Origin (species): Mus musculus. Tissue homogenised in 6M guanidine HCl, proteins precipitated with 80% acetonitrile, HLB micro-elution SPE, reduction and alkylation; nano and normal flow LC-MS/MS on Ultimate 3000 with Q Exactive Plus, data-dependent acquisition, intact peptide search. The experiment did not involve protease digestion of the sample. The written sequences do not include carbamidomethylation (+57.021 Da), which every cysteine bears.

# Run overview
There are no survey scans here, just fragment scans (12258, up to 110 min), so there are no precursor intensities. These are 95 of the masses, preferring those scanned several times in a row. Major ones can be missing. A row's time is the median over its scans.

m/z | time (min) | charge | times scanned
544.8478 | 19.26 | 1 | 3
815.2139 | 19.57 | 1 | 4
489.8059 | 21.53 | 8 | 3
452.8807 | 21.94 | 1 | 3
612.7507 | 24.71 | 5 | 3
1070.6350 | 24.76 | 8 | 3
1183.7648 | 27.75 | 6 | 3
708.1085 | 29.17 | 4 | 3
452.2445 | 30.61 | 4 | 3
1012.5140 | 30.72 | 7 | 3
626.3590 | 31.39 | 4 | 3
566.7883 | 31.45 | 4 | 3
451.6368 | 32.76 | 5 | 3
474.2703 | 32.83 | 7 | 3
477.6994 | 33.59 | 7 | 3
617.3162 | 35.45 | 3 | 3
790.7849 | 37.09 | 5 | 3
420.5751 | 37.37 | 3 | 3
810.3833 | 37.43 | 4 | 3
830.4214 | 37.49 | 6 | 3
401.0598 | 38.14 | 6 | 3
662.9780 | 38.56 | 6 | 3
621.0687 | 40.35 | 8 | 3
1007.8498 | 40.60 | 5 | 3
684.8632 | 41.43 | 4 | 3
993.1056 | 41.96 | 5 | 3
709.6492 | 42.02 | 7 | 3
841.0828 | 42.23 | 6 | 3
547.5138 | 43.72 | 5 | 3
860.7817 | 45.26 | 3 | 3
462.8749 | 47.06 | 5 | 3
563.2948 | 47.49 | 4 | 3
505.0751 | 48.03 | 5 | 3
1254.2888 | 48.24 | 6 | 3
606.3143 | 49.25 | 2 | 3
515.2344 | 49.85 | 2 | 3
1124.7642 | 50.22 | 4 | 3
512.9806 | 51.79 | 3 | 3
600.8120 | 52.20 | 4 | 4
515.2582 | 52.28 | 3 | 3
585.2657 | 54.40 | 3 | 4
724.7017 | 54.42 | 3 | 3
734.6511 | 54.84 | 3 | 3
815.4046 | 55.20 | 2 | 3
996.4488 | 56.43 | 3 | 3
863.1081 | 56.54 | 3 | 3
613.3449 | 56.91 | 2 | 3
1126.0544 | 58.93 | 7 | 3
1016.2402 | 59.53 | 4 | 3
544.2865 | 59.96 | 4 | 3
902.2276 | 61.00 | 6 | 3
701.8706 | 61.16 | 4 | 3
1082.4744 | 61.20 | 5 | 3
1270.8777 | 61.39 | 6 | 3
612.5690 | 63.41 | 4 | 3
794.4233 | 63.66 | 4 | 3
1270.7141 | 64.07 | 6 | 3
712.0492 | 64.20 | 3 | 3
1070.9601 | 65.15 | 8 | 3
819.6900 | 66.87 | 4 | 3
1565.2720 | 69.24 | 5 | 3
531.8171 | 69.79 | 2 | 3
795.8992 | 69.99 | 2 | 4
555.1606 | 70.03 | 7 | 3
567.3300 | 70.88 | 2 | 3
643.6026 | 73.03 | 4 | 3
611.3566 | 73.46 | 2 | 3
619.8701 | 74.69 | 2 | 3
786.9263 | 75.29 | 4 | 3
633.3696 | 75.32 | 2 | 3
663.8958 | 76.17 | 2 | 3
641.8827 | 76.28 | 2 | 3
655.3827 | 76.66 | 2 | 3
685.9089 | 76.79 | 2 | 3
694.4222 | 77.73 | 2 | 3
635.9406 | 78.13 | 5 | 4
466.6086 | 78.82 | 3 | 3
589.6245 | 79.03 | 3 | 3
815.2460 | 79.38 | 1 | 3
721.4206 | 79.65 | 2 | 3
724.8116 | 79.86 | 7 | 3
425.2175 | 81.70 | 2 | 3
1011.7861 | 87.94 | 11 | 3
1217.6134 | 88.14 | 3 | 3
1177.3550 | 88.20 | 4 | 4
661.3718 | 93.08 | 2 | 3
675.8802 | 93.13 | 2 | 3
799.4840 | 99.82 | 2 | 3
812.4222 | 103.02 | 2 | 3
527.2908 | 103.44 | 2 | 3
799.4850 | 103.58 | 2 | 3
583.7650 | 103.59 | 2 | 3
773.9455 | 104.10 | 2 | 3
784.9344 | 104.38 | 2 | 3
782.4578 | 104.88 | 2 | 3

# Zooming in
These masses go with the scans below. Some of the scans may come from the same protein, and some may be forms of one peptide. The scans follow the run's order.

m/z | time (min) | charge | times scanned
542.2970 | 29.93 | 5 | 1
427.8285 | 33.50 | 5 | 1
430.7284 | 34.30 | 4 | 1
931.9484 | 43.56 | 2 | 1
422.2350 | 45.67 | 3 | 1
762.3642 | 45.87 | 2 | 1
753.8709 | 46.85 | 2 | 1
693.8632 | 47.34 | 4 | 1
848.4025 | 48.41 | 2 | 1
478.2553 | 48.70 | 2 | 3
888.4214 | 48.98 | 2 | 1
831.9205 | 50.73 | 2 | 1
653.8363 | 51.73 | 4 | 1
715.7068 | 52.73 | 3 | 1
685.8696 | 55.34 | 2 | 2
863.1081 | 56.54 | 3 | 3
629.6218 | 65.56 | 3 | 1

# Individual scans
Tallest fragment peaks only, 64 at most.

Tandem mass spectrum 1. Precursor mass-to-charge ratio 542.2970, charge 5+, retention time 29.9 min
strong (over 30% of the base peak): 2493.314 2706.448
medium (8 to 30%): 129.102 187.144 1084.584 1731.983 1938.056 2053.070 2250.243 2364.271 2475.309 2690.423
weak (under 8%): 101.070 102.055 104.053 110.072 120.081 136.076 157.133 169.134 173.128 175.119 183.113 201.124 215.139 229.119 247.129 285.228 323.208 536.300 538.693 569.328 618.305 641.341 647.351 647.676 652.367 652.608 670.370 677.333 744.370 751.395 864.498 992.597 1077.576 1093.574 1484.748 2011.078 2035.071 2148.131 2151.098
Fragment matches:
175.119 → y1
864.498 → y7
992.597 → y8
1731.983 → y15
2250.243 → y19
2364.271 → y20
2493.314 → y21
215.139 → b2
2475.309 → y21-H2O
187.144 → a2
538.693 → p-H2O^5
101.070 → imm. Q
102.055 → imm. E
110.072 → imm. H
120.081 → imm. F
Peptide matches: {"TLENPQRHPGWQGTLKATNFKKR": "fairly confident"}
Protein: Bile salt-activated lipase (Cel, Q64285)

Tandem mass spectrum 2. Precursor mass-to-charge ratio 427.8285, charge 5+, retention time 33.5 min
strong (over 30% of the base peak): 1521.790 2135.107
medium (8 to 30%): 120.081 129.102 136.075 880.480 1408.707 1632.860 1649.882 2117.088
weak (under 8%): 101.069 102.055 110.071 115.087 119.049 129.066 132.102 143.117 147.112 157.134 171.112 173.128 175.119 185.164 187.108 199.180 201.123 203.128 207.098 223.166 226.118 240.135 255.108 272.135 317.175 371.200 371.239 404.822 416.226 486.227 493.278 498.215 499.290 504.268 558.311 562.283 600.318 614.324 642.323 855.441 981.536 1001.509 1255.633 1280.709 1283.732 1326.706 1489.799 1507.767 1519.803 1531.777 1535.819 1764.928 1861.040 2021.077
Fragment matches:
175.119 → y1
498.215 → y3
880.480 → y6
562.283 → y9^2
1408.707 → y11
1521.790 → y12
1649.882 → y13
1764.928 → y14
404.822 → y16^5
272.135 → b2
371.200 → b3
486.227 → b4
614.324 → b5
1255.633 → b11
1632.860 → y13-NH3
255.108 → b2-NH3
2135.107 → p
102.055 → imm. E
136.075 → imm. Y
Peptide matches: {"DRVDKIERGGELRIYCR": "confident"}
Protein: Odorant-binding protein 1a (Obp1a, Q9D3H2)

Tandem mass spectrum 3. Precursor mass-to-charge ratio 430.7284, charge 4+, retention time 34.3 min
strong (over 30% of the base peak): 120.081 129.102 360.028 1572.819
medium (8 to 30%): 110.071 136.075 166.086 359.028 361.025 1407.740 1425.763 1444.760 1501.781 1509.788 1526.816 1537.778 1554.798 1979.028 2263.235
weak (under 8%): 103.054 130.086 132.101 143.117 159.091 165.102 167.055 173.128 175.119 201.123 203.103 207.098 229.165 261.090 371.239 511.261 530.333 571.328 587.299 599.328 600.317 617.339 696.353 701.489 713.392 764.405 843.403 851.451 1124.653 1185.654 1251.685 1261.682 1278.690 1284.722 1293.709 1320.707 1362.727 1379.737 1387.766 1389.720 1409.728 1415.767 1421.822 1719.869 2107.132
Fragment matches:
166.086 → y1
764.405 → y6
1444.760 → y12
1572.819 → y13
843.403 → b7
1425.763 → b12
713.392 → b12^2
1554.798 → b13
587.299 → y10-H2O^2
1293.709 → b11-H2O
1407.740 → b12-H2O
1537.778 → b13-NH3
1526.816 → a13
511.261 → int(QRPE)
120.081 → imm. F
Peptide matches: {"FQRPENALKRANEF": "fairly confident"}
Protein: Eukaryotic translation initiation factor 3 subunit A (Eif3a, P23116)

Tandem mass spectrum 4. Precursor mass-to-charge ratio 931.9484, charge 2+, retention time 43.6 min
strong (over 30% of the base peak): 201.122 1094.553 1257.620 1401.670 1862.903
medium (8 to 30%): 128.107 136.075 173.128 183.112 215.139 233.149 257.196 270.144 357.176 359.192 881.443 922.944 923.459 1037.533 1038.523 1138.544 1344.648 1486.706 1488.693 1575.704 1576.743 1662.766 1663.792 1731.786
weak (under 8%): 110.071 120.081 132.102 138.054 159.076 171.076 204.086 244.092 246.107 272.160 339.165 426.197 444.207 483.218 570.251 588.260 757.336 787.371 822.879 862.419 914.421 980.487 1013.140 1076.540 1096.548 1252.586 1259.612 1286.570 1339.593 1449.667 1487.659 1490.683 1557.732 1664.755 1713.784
Fragment matches:
132.102 → y1
233.149 → y2
881.443 → y9
1037.533 → y11
1094.553 → y12
1257.620 → y13
1344.648 → y14
1401.670 → y15
1488.693 → y16
1662.766 → y18
201.122 → b2
1138.544 → b12
1252.586 → b14
1731.786 → b19
215.139 → y2-H2O
272.160 → y3-H2O
359.192 → y4-H2O
1076.540 → y12-H2O
1557.732 → y17-H2O
822.879 → y18-H2O^2
183.112 → b2-H2O
270.144 → b3-H2O
357.176 → b4-H2O
444.207 → b5-H2O
588.260 → b7-H2O
1713.784 → b19-H2O
173.128 → a2
922.944 → p-H2O^2
159.076 → int(GT)
246.107 → int(SGT)
120.081 → imm. F
136.075 → imm. Y
Peptide matches: {"VTSSSGSYGGVRGGSFSGTL": "confident"}
Protein: Keratin, type I cytoskeletal 19 (Krt19, P19001) (or a close relative)

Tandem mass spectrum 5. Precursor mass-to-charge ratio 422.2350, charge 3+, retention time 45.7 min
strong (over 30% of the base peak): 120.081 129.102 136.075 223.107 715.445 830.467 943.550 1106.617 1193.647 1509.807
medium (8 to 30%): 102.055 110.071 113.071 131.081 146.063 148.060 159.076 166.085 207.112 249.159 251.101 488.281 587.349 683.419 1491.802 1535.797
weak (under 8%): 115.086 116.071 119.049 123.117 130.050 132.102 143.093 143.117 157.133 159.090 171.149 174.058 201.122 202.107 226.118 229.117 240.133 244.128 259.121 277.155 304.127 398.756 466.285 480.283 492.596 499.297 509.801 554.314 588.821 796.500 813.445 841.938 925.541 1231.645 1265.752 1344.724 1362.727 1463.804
Fragment matches:
148.060 → y1
488.281 → y4
587.349 → y5
715.445 → y6
830.467 → y7
943.550 → y8
1106.617 → y9
1193.647 → y10
159.076 → b2
130.050 → y1-H2O
813.445 → y7-NH3
925.541 → y8-H2O
304.127 → b3-H2O
131.081 → a2
201.122 → int(LD-CO)
223.107 → int(SY-CO)
229.117 → int(LD)
244.128 → int(DK)
249.159 → int(YL-CO)
251.101 → int(SY)
277.155 → int(YL)
499.297 → int(DKVR)
102.055 → imm. E
136.075 → imm. Y
Peptide matches: {"ASYLDKVRALE": "confident"}
Protein: Keratin, type I cytoskeletal 19 (Krt19, P19001) (or a close relative)

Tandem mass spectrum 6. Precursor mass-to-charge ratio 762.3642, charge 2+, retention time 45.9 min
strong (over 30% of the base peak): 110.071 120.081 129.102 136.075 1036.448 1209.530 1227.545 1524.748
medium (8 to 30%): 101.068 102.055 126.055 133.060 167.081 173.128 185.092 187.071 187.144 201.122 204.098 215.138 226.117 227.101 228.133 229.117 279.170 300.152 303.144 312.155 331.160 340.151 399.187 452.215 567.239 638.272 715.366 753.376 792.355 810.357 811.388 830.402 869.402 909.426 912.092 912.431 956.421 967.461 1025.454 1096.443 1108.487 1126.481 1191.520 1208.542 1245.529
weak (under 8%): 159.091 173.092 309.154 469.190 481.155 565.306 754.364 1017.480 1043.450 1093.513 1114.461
Fragment matches:
279.170 → y2
228.133 → b2
565.306 → b5
956.421 → b9
1043.450 → b10
1025.454 → b10-H2O
1126.481 → b11-H2O
1227.545 → b12-H2O
110.071 → imm. H
120.081 → imm. F
Peptide matches: {"INIHSGSCSSTTIF": "fairly confident"}
Protein: Gastrokine-2 (Gkn2, Q9CQS6)

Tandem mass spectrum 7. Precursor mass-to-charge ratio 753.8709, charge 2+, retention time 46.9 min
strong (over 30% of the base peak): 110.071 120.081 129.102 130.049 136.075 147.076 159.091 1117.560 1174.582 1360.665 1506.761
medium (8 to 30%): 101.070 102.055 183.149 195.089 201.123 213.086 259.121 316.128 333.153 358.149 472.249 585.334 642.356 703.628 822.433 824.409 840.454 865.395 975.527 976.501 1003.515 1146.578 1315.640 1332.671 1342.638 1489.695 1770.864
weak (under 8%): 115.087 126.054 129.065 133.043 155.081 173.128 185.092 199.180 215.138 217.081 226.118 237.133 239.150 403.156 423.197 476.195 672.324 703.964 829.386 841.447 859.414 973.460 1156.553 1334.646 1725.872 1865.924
Fragment matches:
147.076 → y1
333.153 → y2
472.249 → b4
585.334 → b5
642.356 → b6
840.454 → b8
1003.515 → b9
1117.560 → b10
1174.582 → b11
1360.665 → b12
129.065 → y1-H2O
130.049 → y1-NH3
316.128 → y2-NH3
239.150 → b2-NH3
1342.638 → b12-H2O
672.324 → b12-NH3^2
975.527 → a9
1332.671 → a12
155.081 → int(GP)
217.081 → int(TD)
358.149 → int(NGW)
101.070 → imm. Q
136.075 → imm. Y
159.091 → imm. W
Peptide matches: {"VRTDLGPTYNGWQ": "confident"}
Protein: Protein-glutamine gamma-glutamyltransferase E (Tgm3, Q08189)

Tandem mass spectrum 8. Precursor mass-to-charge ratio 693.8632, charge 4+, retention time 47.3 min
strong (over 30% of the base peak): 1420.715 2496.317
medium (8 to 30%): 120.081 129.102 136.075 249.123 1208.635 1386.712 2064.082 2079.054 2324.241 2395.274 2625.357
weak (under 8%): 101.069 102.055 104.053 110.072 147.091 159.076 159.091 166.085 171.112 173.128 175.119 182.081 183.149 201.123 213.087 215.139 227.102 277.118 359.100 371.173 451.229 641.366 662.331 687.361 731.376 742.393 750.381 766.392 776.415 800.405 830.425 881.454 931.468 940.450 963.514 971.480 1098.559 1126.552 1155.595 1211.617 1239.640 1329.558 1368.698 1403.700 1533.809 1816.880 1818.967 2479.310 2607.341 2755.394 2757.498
Fragment matches:
175.119 → y1
1208.635 → y10
662.331 → y11^2
1420.715 → y12
1533.809 → y13
2324.241 → y20
2395.274 → y21
2496.317 → y22
2625.357 → y23
277.118 → b2
1126.552 → b10
1239.640 → b11
1403.700 → y12-NH3
2479.310 → y22-NH3
2607.341 → y23-H2O
249.123 → a2
1098.559 → a10
1386.712 → p^2
213.087 → int(PD)
215.139 → int(TL)
102.055 → imm. E
120.081 → imm. F
136.075 → imm. Y
Peptide matches: {"FETATLRSGYLLPDTKAYGDRIER": "fairly confident"}
Protein: Endoplasmin (Hsp90b1, P08113)

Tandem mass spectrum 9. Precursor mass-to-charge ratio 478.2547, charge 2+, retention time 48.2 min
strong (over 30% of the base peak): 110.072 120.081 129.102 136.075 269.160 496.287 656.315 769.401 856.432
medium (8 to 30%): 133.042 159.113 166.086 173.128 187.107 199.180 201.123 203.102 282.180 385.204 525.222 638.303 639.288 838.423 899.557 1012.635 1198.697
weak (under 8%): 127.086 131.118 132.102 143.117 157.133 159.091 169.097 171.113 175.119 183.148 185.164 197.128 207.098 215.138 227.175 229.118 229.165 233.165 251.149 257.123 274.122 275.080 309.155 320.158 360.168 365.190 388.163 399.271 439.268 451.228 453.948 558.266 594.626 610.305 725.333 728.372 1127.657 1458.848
Fragment matches:
132.102 → y1
269.160 → y2
439.268 → y4
496.287 → y5
656.315 → y6
769.401 → y7
385.204 → y7^2
856.432 → y8
187.107 → b2
251.149 → y2-H2O
838.423 → y8-H2O
169.097 → b2-H2O
282.180 → b3-H2O
159.113 → a2
143.117 → int(GI-CO)
171.113 → int(GI)
173.128 → int(SI-CO)
201.123 → int(SI)
274.122 → int(IC)
275.080 → int(CGG)
365.190 → int(GGIH)
388.163 → int(ICGG)
110.072 → imm. H
133.042 → imm. C(cam)
Peptide matches: {"VSICGGIHL": "confident"}
Protein: Gastrokine-2 (Gkn2, Q9CQS6)

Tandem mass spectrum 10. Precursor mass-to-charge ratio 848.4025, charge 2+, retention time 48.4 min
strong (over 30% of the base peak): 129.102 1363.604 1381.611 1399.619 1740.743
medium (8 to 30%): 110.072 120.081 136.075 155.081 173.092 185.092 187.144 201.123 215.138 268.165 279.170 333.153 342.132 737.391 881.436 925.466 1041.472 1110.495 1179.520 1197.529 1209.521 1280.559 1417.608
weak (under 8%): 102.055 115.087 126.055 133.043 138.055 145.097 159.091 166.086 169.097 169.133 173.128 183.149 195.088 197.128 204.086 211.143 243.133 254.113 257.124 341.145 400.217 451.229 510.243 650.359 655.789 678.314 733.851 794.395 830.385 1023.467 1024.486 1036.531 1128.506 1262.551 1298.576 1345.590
Compared with scan 6, this peptide measures about 172.08 Da heavier. Recurring here: scan 6's y2. Shifted by that mass: that scan's b2 to 400.217 (b4 here), b5 to 737.391 (b7 here), b9 to 1128.506 (b11 here).
Fragment matches:
166.086 → y1
279.170 → y2
173.092 → b2
400.217 → b4
650.359 → b6
737.391 → b7
881.436 → b9
1041.472 → b10
1128.506 → b11
155.081 → b2-H2O
268.165 → b3-H2O
1023.467 → b10-H2O
1110.495 → b11-H2O
1197.529 → b12-H2O
1298.576 → b13-H2O
1399.619 → b14-H2O
145.097 → a2
110.072 → imm. H
120.081 → imm. F
133.043 → imm. C(cam)
Peptide matches: {"ATINIHSGSCSSTTIF": "confident"}
Protein: Gastrokine-2 (Gkn2, Q9CQS6)

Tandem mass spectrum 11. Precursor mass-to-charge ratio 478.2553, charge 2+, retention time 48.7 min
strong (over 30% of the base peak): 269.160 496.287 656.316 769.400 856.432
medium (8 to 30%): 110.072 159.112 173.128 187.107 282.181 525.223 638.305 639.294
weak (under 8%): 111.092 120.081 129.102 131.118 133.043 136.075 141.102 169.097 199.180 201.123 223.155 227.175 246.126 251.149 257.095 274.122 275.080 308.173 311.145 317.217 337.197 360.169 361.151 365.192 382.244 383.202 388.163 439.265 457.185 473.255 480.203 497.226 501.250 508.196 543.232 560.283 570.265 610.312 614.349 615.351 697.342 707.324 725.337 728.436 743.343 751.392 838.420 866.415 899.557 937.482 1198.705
Same precursor as scan 9. Recurring here: scan 9's b2, y2, y4, y5, y6, y7 and y8.
Fragment matches:
269.160 → y2
382.244 → y3
439.265 → y4
496.287 → y5
656.316 → y6
769.400 → y7
856.432 → y8
187.107 → b2
251.149 → y2-H2O
838.420 → y8-H2O
169.097 → b2-H2O
282.181 → b3-H2O
159.112 → a2
173.128 → int(SI-CO)
201.123 → int(SI)
246.126 → int(IC-CO)
274.122 → int(IC)
275.080 → int(CGG)
308.173 → int(GIH)
361.151 → int(SIC)
365.192 → int(GGIH)
388.163 → int(ICGG)
110.072 → imm. H
133.043 → imm. C(cam)
Peptide matches: {"VSICGGIHL": "confident"}
Protein: Gastrokine-2 (Gkn2, Q9CQS6)

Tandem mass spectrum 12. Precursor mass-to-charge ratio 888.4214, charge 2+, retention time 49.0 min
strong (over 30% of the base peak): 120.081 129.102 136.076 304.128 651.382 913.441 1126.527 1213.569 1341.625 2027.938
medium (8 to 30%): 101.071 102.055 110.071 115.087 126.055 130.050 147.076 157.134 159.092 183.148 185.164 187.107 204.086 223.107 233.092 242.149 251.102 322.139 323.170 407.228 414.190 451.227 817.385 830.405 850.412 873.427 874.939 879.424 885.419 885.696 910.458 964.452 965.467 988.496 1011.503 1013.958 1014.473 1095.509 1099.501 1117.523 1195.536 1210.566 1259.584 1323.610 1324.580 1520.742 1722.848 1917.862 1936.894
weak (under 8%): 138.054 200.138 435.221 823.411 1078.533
Fragment matches:
651.382 → y5
910.458 → y8
1011.503 → y9
1126.527 → y10
1213.569 → y11
1341.625 → y12
251.102 → b2
322.139 → b3
435.221 → b4
1323.610 → y12-H2O
1324.580 → y12-NH3
233.092 → b2-H2O
304.128 → b3-H2O
223.107 → a2
407.228 → a4
879.424 → p-H2O^2
101.071 → imm. Q
136.076 → imm. Y
Peptide matches: {"YSAIQSDTSGDYRTVL": "fairly confident"}
Protein: Annexin A3 (Anxa3, O35639)

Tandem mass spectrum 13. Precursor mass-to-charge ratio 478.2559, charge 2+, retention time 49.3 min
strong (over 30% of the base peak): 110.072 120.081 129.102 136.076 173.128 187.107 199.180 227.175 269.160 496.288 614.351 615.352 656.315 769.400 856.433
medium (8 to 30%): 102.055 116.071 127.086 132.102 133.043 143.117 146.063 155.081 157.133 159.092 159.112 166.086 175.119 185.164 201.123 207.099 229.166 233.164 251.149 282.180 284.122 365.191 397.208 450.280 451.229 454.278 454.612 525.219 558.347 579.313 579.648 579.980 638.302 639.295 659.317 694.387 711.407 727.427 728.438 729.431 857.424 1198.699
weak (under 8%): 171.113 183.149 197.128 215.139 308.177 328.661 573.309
Same precursor as scan 11. The peaks in common include scan 11's b2, y2, y5, y6, y7 and y8.
Fragment matches:
132.102 → y1
269.160 → y2
496.288 → y5
656.315 → y6
328.661 → y6^2
769.400 → y7
856.433 → y8
187.107 → b2
251.149 → y2-H2O
282.180 → b3-H2O
159.112 → a2
365.191 → int(GGIH)
110.072 → imm. H
133.043 → imm. C(cam)
Peptide matches: {"VSICGGIHL": "confident"}
Protein: Gastrokine-2 (Gkn2, Q9CQS6)

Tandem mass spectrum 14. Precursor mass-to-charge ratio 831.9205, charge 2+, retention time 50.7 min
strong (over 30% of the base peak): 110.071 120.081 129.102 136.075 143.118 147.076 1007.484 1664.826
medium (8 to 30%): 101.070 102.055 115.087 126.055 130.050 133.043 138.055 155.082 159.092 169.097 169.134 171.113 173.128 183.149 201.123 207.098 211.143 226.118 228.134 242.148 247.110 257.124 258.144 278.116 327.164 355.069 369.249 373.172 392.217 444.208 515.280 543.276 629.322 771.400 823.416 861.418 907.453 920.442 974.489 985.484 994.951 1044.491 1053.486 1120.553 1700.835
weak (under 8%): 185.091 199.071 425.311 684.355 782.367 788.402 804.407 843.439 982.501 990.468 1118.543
Fragment matches:
147.076 → y1
278.116 → y2
920.442 → y8
1007.484 → y9
1120.553 → y10
171.113 → b2
258.144 → b3
373.172 → b4
543.276 → b6
130.050 → y1-NH3
990.468 → y9-NH3
684.355 → b14-H2O^2
143.118 → a2
515.280 → a6
823.416 → p-NH3^2
101.070 → imm. Q
102.055 → imm. E
Peptide matches: {"AVSDGLLSGNEKITMQ": "confident"}
Protein: Keratin, type I cytoskeletal 19 (Krt19, P19001) (or a close relative)

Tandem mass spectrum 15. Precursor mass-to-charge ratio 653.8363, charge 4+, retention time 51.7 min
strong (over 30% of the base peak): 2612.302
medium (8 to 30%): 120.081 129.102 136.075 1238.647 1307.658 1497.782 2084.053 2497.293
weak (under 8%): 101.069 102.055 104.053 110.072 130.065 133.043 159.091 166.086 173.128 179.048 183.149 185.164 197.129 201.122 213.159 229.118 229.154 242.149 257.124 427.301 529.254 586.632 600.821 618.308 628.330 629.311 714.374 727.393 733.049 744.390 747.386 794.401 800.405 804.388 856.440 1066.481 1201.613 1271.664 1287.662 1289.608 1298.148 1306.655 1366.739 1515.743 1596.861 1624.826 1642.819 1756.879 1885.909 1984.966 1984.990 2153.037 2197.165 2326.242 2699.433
Fragment matches:
1238.647 → y11
1366.739 → y12
1497.782 → y13
1596.861 → y14
1756.879 → y15
1885.909 → y16
629.311 → y16^3
1984.990 → y17
2084.053 → y18
2197.165 → y19
733.049 → y19^3
2497.293 → y22
529.254 → b5
628.330 → b6
727.393 → b7
856.440 → b8
1306.655 → p^2
2612.302 → p
102.055 → imm. E
104.053 → imm. M
133.043 → imm. C(cam)
136.075 → imm. Y
Peptide matches: {"DGDKLVVECVMKGVTSTRVYERA": "fairly confident"}
Protein: Fatty acid-binding protein, adipocyte (Fabp4, P04117)

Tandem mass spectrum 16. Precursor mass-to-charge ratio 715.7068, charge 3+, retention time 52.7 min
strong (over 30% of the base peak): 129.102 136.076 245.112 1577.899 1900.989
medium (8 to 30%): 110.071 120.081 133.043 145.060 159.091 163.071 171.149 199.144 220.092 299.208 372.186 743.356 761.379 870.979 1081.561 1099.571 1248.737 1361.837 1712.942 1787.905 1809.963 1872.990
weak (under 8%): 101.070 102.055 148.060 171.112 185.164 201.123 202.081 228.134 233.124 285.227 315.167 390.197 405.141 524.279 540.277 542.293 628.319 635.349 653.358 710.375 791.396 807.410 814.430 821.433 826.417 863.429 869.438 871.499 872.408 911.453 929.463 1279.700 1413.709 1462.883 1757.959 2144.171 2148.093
Fragment matches:
148.060 → y1
245.112 → y2
405.141 → y3
299.208 → b3
1248.737 → b12
1361.837 → b13
1462.883 → b14
1577.899 → b15
870.979 → b16^2
1900.989 → b17
1872.990 → a17
171.112 → int(GI)
228.134 → int(NI)
102.055 → imm. E
133.043 → imm. C(cam)
136.076 → imm. Y
Peptide matches: {"KGIPAGNIREVLITDYCPE": "fairly confident"}
Protein: Odorant-binding protein 1a (Obp1a, Q9D3H2)

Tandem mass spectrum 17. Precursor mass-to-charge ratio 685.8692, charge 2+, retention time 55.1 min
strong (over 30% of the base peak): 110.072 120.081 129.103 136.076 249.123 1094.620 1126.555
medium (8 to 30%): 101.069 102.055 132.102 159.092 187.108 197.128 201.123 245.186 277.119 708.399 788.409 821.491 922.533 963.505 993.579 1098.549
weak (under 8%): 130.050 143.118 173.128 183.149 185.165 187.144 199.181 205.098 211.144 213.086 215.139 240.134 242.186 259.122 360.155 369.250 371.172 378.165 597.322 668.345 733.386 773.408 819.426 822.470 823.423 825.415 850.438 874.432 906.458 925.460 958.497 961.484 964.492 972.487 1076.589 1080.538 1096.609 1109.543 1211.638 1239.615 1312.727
Against scan 8, this peptide measures about 1401.70 Da lighter. The peaks in common include that scan's b2, b10 and b11. Moved by the same mass: that scan's y20 to 922.533 (y8 here), y21 to 993.579 (y9 here), y22 to 1094.620 (y10 here).
Fragment matches:
132.102 → y1
245.186 → y2
708.399 → y6
821.491 → y7
922.533 → y8
993.579 → y9
1094.620 → y10
277.119 → b2
378.165 → b3
819.426 → b7
906.458 → b8
963.505 → b9
1126.555 → b10
1239.615 → b11
1076.589 → y10-H2O
360.155 → b3-H2O
1109.543 → b10-NH3
249.123 → a2
1211.638 → a11
187.144 → int(TL-CO)
197.128 → int(TL-H2O)
215.139 → int(TL)
102.055 → imm. E
120.081 → imm. F
136.076 → imm. Y
Peptide matches: {"FETATLRSGYLL": "confident"}
Protein: Endoplasmin (Hsp90b1, P08113)

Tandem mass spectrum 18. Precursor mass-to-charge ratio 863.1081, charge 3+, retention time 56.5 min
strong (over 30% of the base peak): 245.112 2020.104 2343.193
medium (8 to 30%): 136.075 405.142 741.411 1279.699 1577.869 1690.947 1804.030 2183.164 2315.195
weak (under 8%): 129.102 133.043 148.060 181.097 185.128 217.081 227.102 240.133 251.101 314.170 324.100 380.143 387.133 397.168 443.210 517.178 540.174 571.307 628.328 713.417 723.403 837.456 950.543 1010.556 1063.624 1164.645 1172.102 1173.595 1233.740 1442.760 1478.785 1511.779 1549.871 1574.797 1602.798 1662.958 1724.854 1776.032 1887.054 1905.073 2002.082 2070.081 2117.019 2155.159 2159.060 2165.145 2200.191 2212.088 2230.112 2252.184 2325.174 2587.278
Against scan 16, this peptide measures about 442.20 Da heavier. Recurring here: scan 16's y1, y2 and y3. Moved by the same mass: that scan's b3 to 741.411 (b7 here), b12 to 1690.947 (b16 here), b13 to 1804.030 (b17 here), b14 to 1905.073 (b18 here), b15 to 2020.104 (b19 here).
Fragment matches:
148.060 → y1
245.112 → y2
405.142 → y3
185.128 → b2
314.170 → b3
443.210 → b4
571.307 → b5
628.328 → b6
741.411 → b7
1478.785 → b14
1577.869 → b15
1690.947 → b16
1804.030 → b17
1905.073 → b18
2020.104 → b19
1010.556 → b19^2
2183.164 → b20
2343.193 → b21
1172.102 → b21^2
227.102 → y2-H2O
387.133 → y3-H2O
723.403 → b7-H2O
837.456 → b16-NH3^2
1887.054 → b18-H2O
2002.082 → b19-H2O
2165.145 → b20-H2O
2325.174 → b21-H2O
713.417 → a7
1549.871 → a15
1662.958 → a16
1776.032 → a17
2155.159 → a20
2315.195 → a21
217.081 → int(TD)
324.100 → int(YC)
380.143 → int(TDY)
540.174 → int(TDYC)
133.043 → imm. C(cam)
136.075 → imm. Y
Peptide matches: {"LAEEKGIPAGNIREVLITDYCPE": "confident"}
Protein: Odorant-binding protein 1a (Obp1a, Q9D3H2)

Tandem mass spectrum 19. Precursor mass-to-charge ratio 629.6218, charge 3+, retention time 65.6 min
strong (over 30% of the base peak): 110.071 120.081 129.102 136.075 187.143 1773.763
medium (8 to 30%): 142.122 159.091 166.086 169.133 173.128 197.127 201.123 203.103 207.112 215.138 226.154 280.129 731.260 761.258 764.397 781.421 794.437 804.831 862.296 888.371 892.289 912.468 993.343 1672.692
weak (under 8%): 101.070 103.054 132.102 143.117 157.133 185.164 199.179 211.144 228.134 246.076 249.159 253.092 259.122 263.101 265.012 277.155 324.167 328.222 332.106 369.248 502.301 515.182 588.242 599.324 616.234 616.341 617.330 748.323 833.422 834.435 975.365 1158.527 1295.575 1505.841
Fragment matches:
166.086 → y1
280.129 → y2
781.421 → y6
912.468 → y7
1158.527 → y9
1295.575 → y10
1672.692 → y13
1773.763 → y14
215.138 → b2
263.101 → y2-NH3
764.397 → y6-NH3
197.127 → b2-H2O
187.143 → a2
226.154 → int(PK)
228.134 → int(LN)
249.159 → int(YL-CO)
253.092 → int(HD)
277.155 → int(YL)
332.106 → int(TDD)
502.301 → int(PKYL)
616.341 → int(PKYLN)
110.071 → imm. H
120.081 → imm. F
136.075 → imm. Y
Peptide matches: {"ITDDFHDMMPKYLNF": "confident"}
Protein: Endoplasmin (Hsp90b1, P08113)

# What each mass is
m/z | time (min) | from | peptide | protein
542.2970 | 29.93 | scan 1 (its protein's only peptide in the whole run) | TLENPQRHPGWQGTLKATNFKKR | Cel (rests on one peptide)
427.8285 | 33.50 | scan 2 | DRVDKIERGGELRIYCR | Obp1a
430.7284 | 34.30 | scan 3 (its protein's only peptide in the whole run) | FQRPENALKRANEF | Eif3a (rests on one peptide)
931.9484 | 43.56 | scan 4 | VTSSSGSYGGVRGGSFSGTL | Krt19 (or a close relative)
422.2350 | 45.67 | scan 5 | ASYLDKVRALE | Krt19 (or a close relative)
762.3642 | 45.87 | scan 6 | INIHSGSCSSTTIF | Gkn2
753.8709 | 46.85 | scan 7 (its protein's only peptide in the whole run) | VRTDLGPTYNGWQ | Tgm3 (rests on one peptide)
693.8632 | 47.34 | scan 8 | FETATLRSGYLLPDTKAYGDRIER | Hsp90b1
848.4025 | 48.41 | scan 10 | ATINIHSGSCSSTTIF | Gkn2
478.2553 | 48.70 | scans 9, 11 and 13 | VSICGGIHL | Gkn2
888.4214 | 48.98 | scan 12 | YSAIQSDTSGDYRTVL | Anxa3
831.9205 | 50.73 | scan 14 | AVSDGLLSGNEKITMQ | Krt19 (or a close relative)
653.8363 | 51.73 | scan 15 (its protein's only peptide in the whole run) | DGDKLVVECVMKGVTSTRVYERA | Fabp4 (rests on one peptide)
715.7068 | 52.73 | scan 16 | KGIPAGNIREVLITDYCPE | Obp1a
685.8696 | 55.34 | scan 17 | FETATLRSGYLL | Hsp90b1
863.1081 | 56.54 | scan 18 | LAEEKGIPAGNIREVLITDYCPE | Obp1a
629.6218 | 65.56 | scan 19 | ITDDFHDMMPKYLNF | Hsp90b1

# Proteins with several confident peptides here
- Scans 2, 16 and 18: 3 peptides of Odorant-binding protein 1a (Obp1a, Q9D3H2). These scans cover residues 30-46 and 141-163 of its 163 residues.
- Scans 4, 5 and 14: 3 peptides of Keratin, type I cytoskeletal 19 (Krt19, P19001). These scans cover residues 53-88 and 95-105 of its 403 residues. 1 of the peptides could also come from a close relative.
- Scans 6, 9, 10, 11 and 13: 3 peptides of Gastrokine-2 (Gkn2, Q9CQS6). These scans cover residues 49-64 and 176-184 of its 184 residues.
- Scans 8, 17 and 19: 3 peptides of Endoplasmin (Hsp90b1, P08113). These scans cover residues 418-432 and 718-741 of its 802 residues.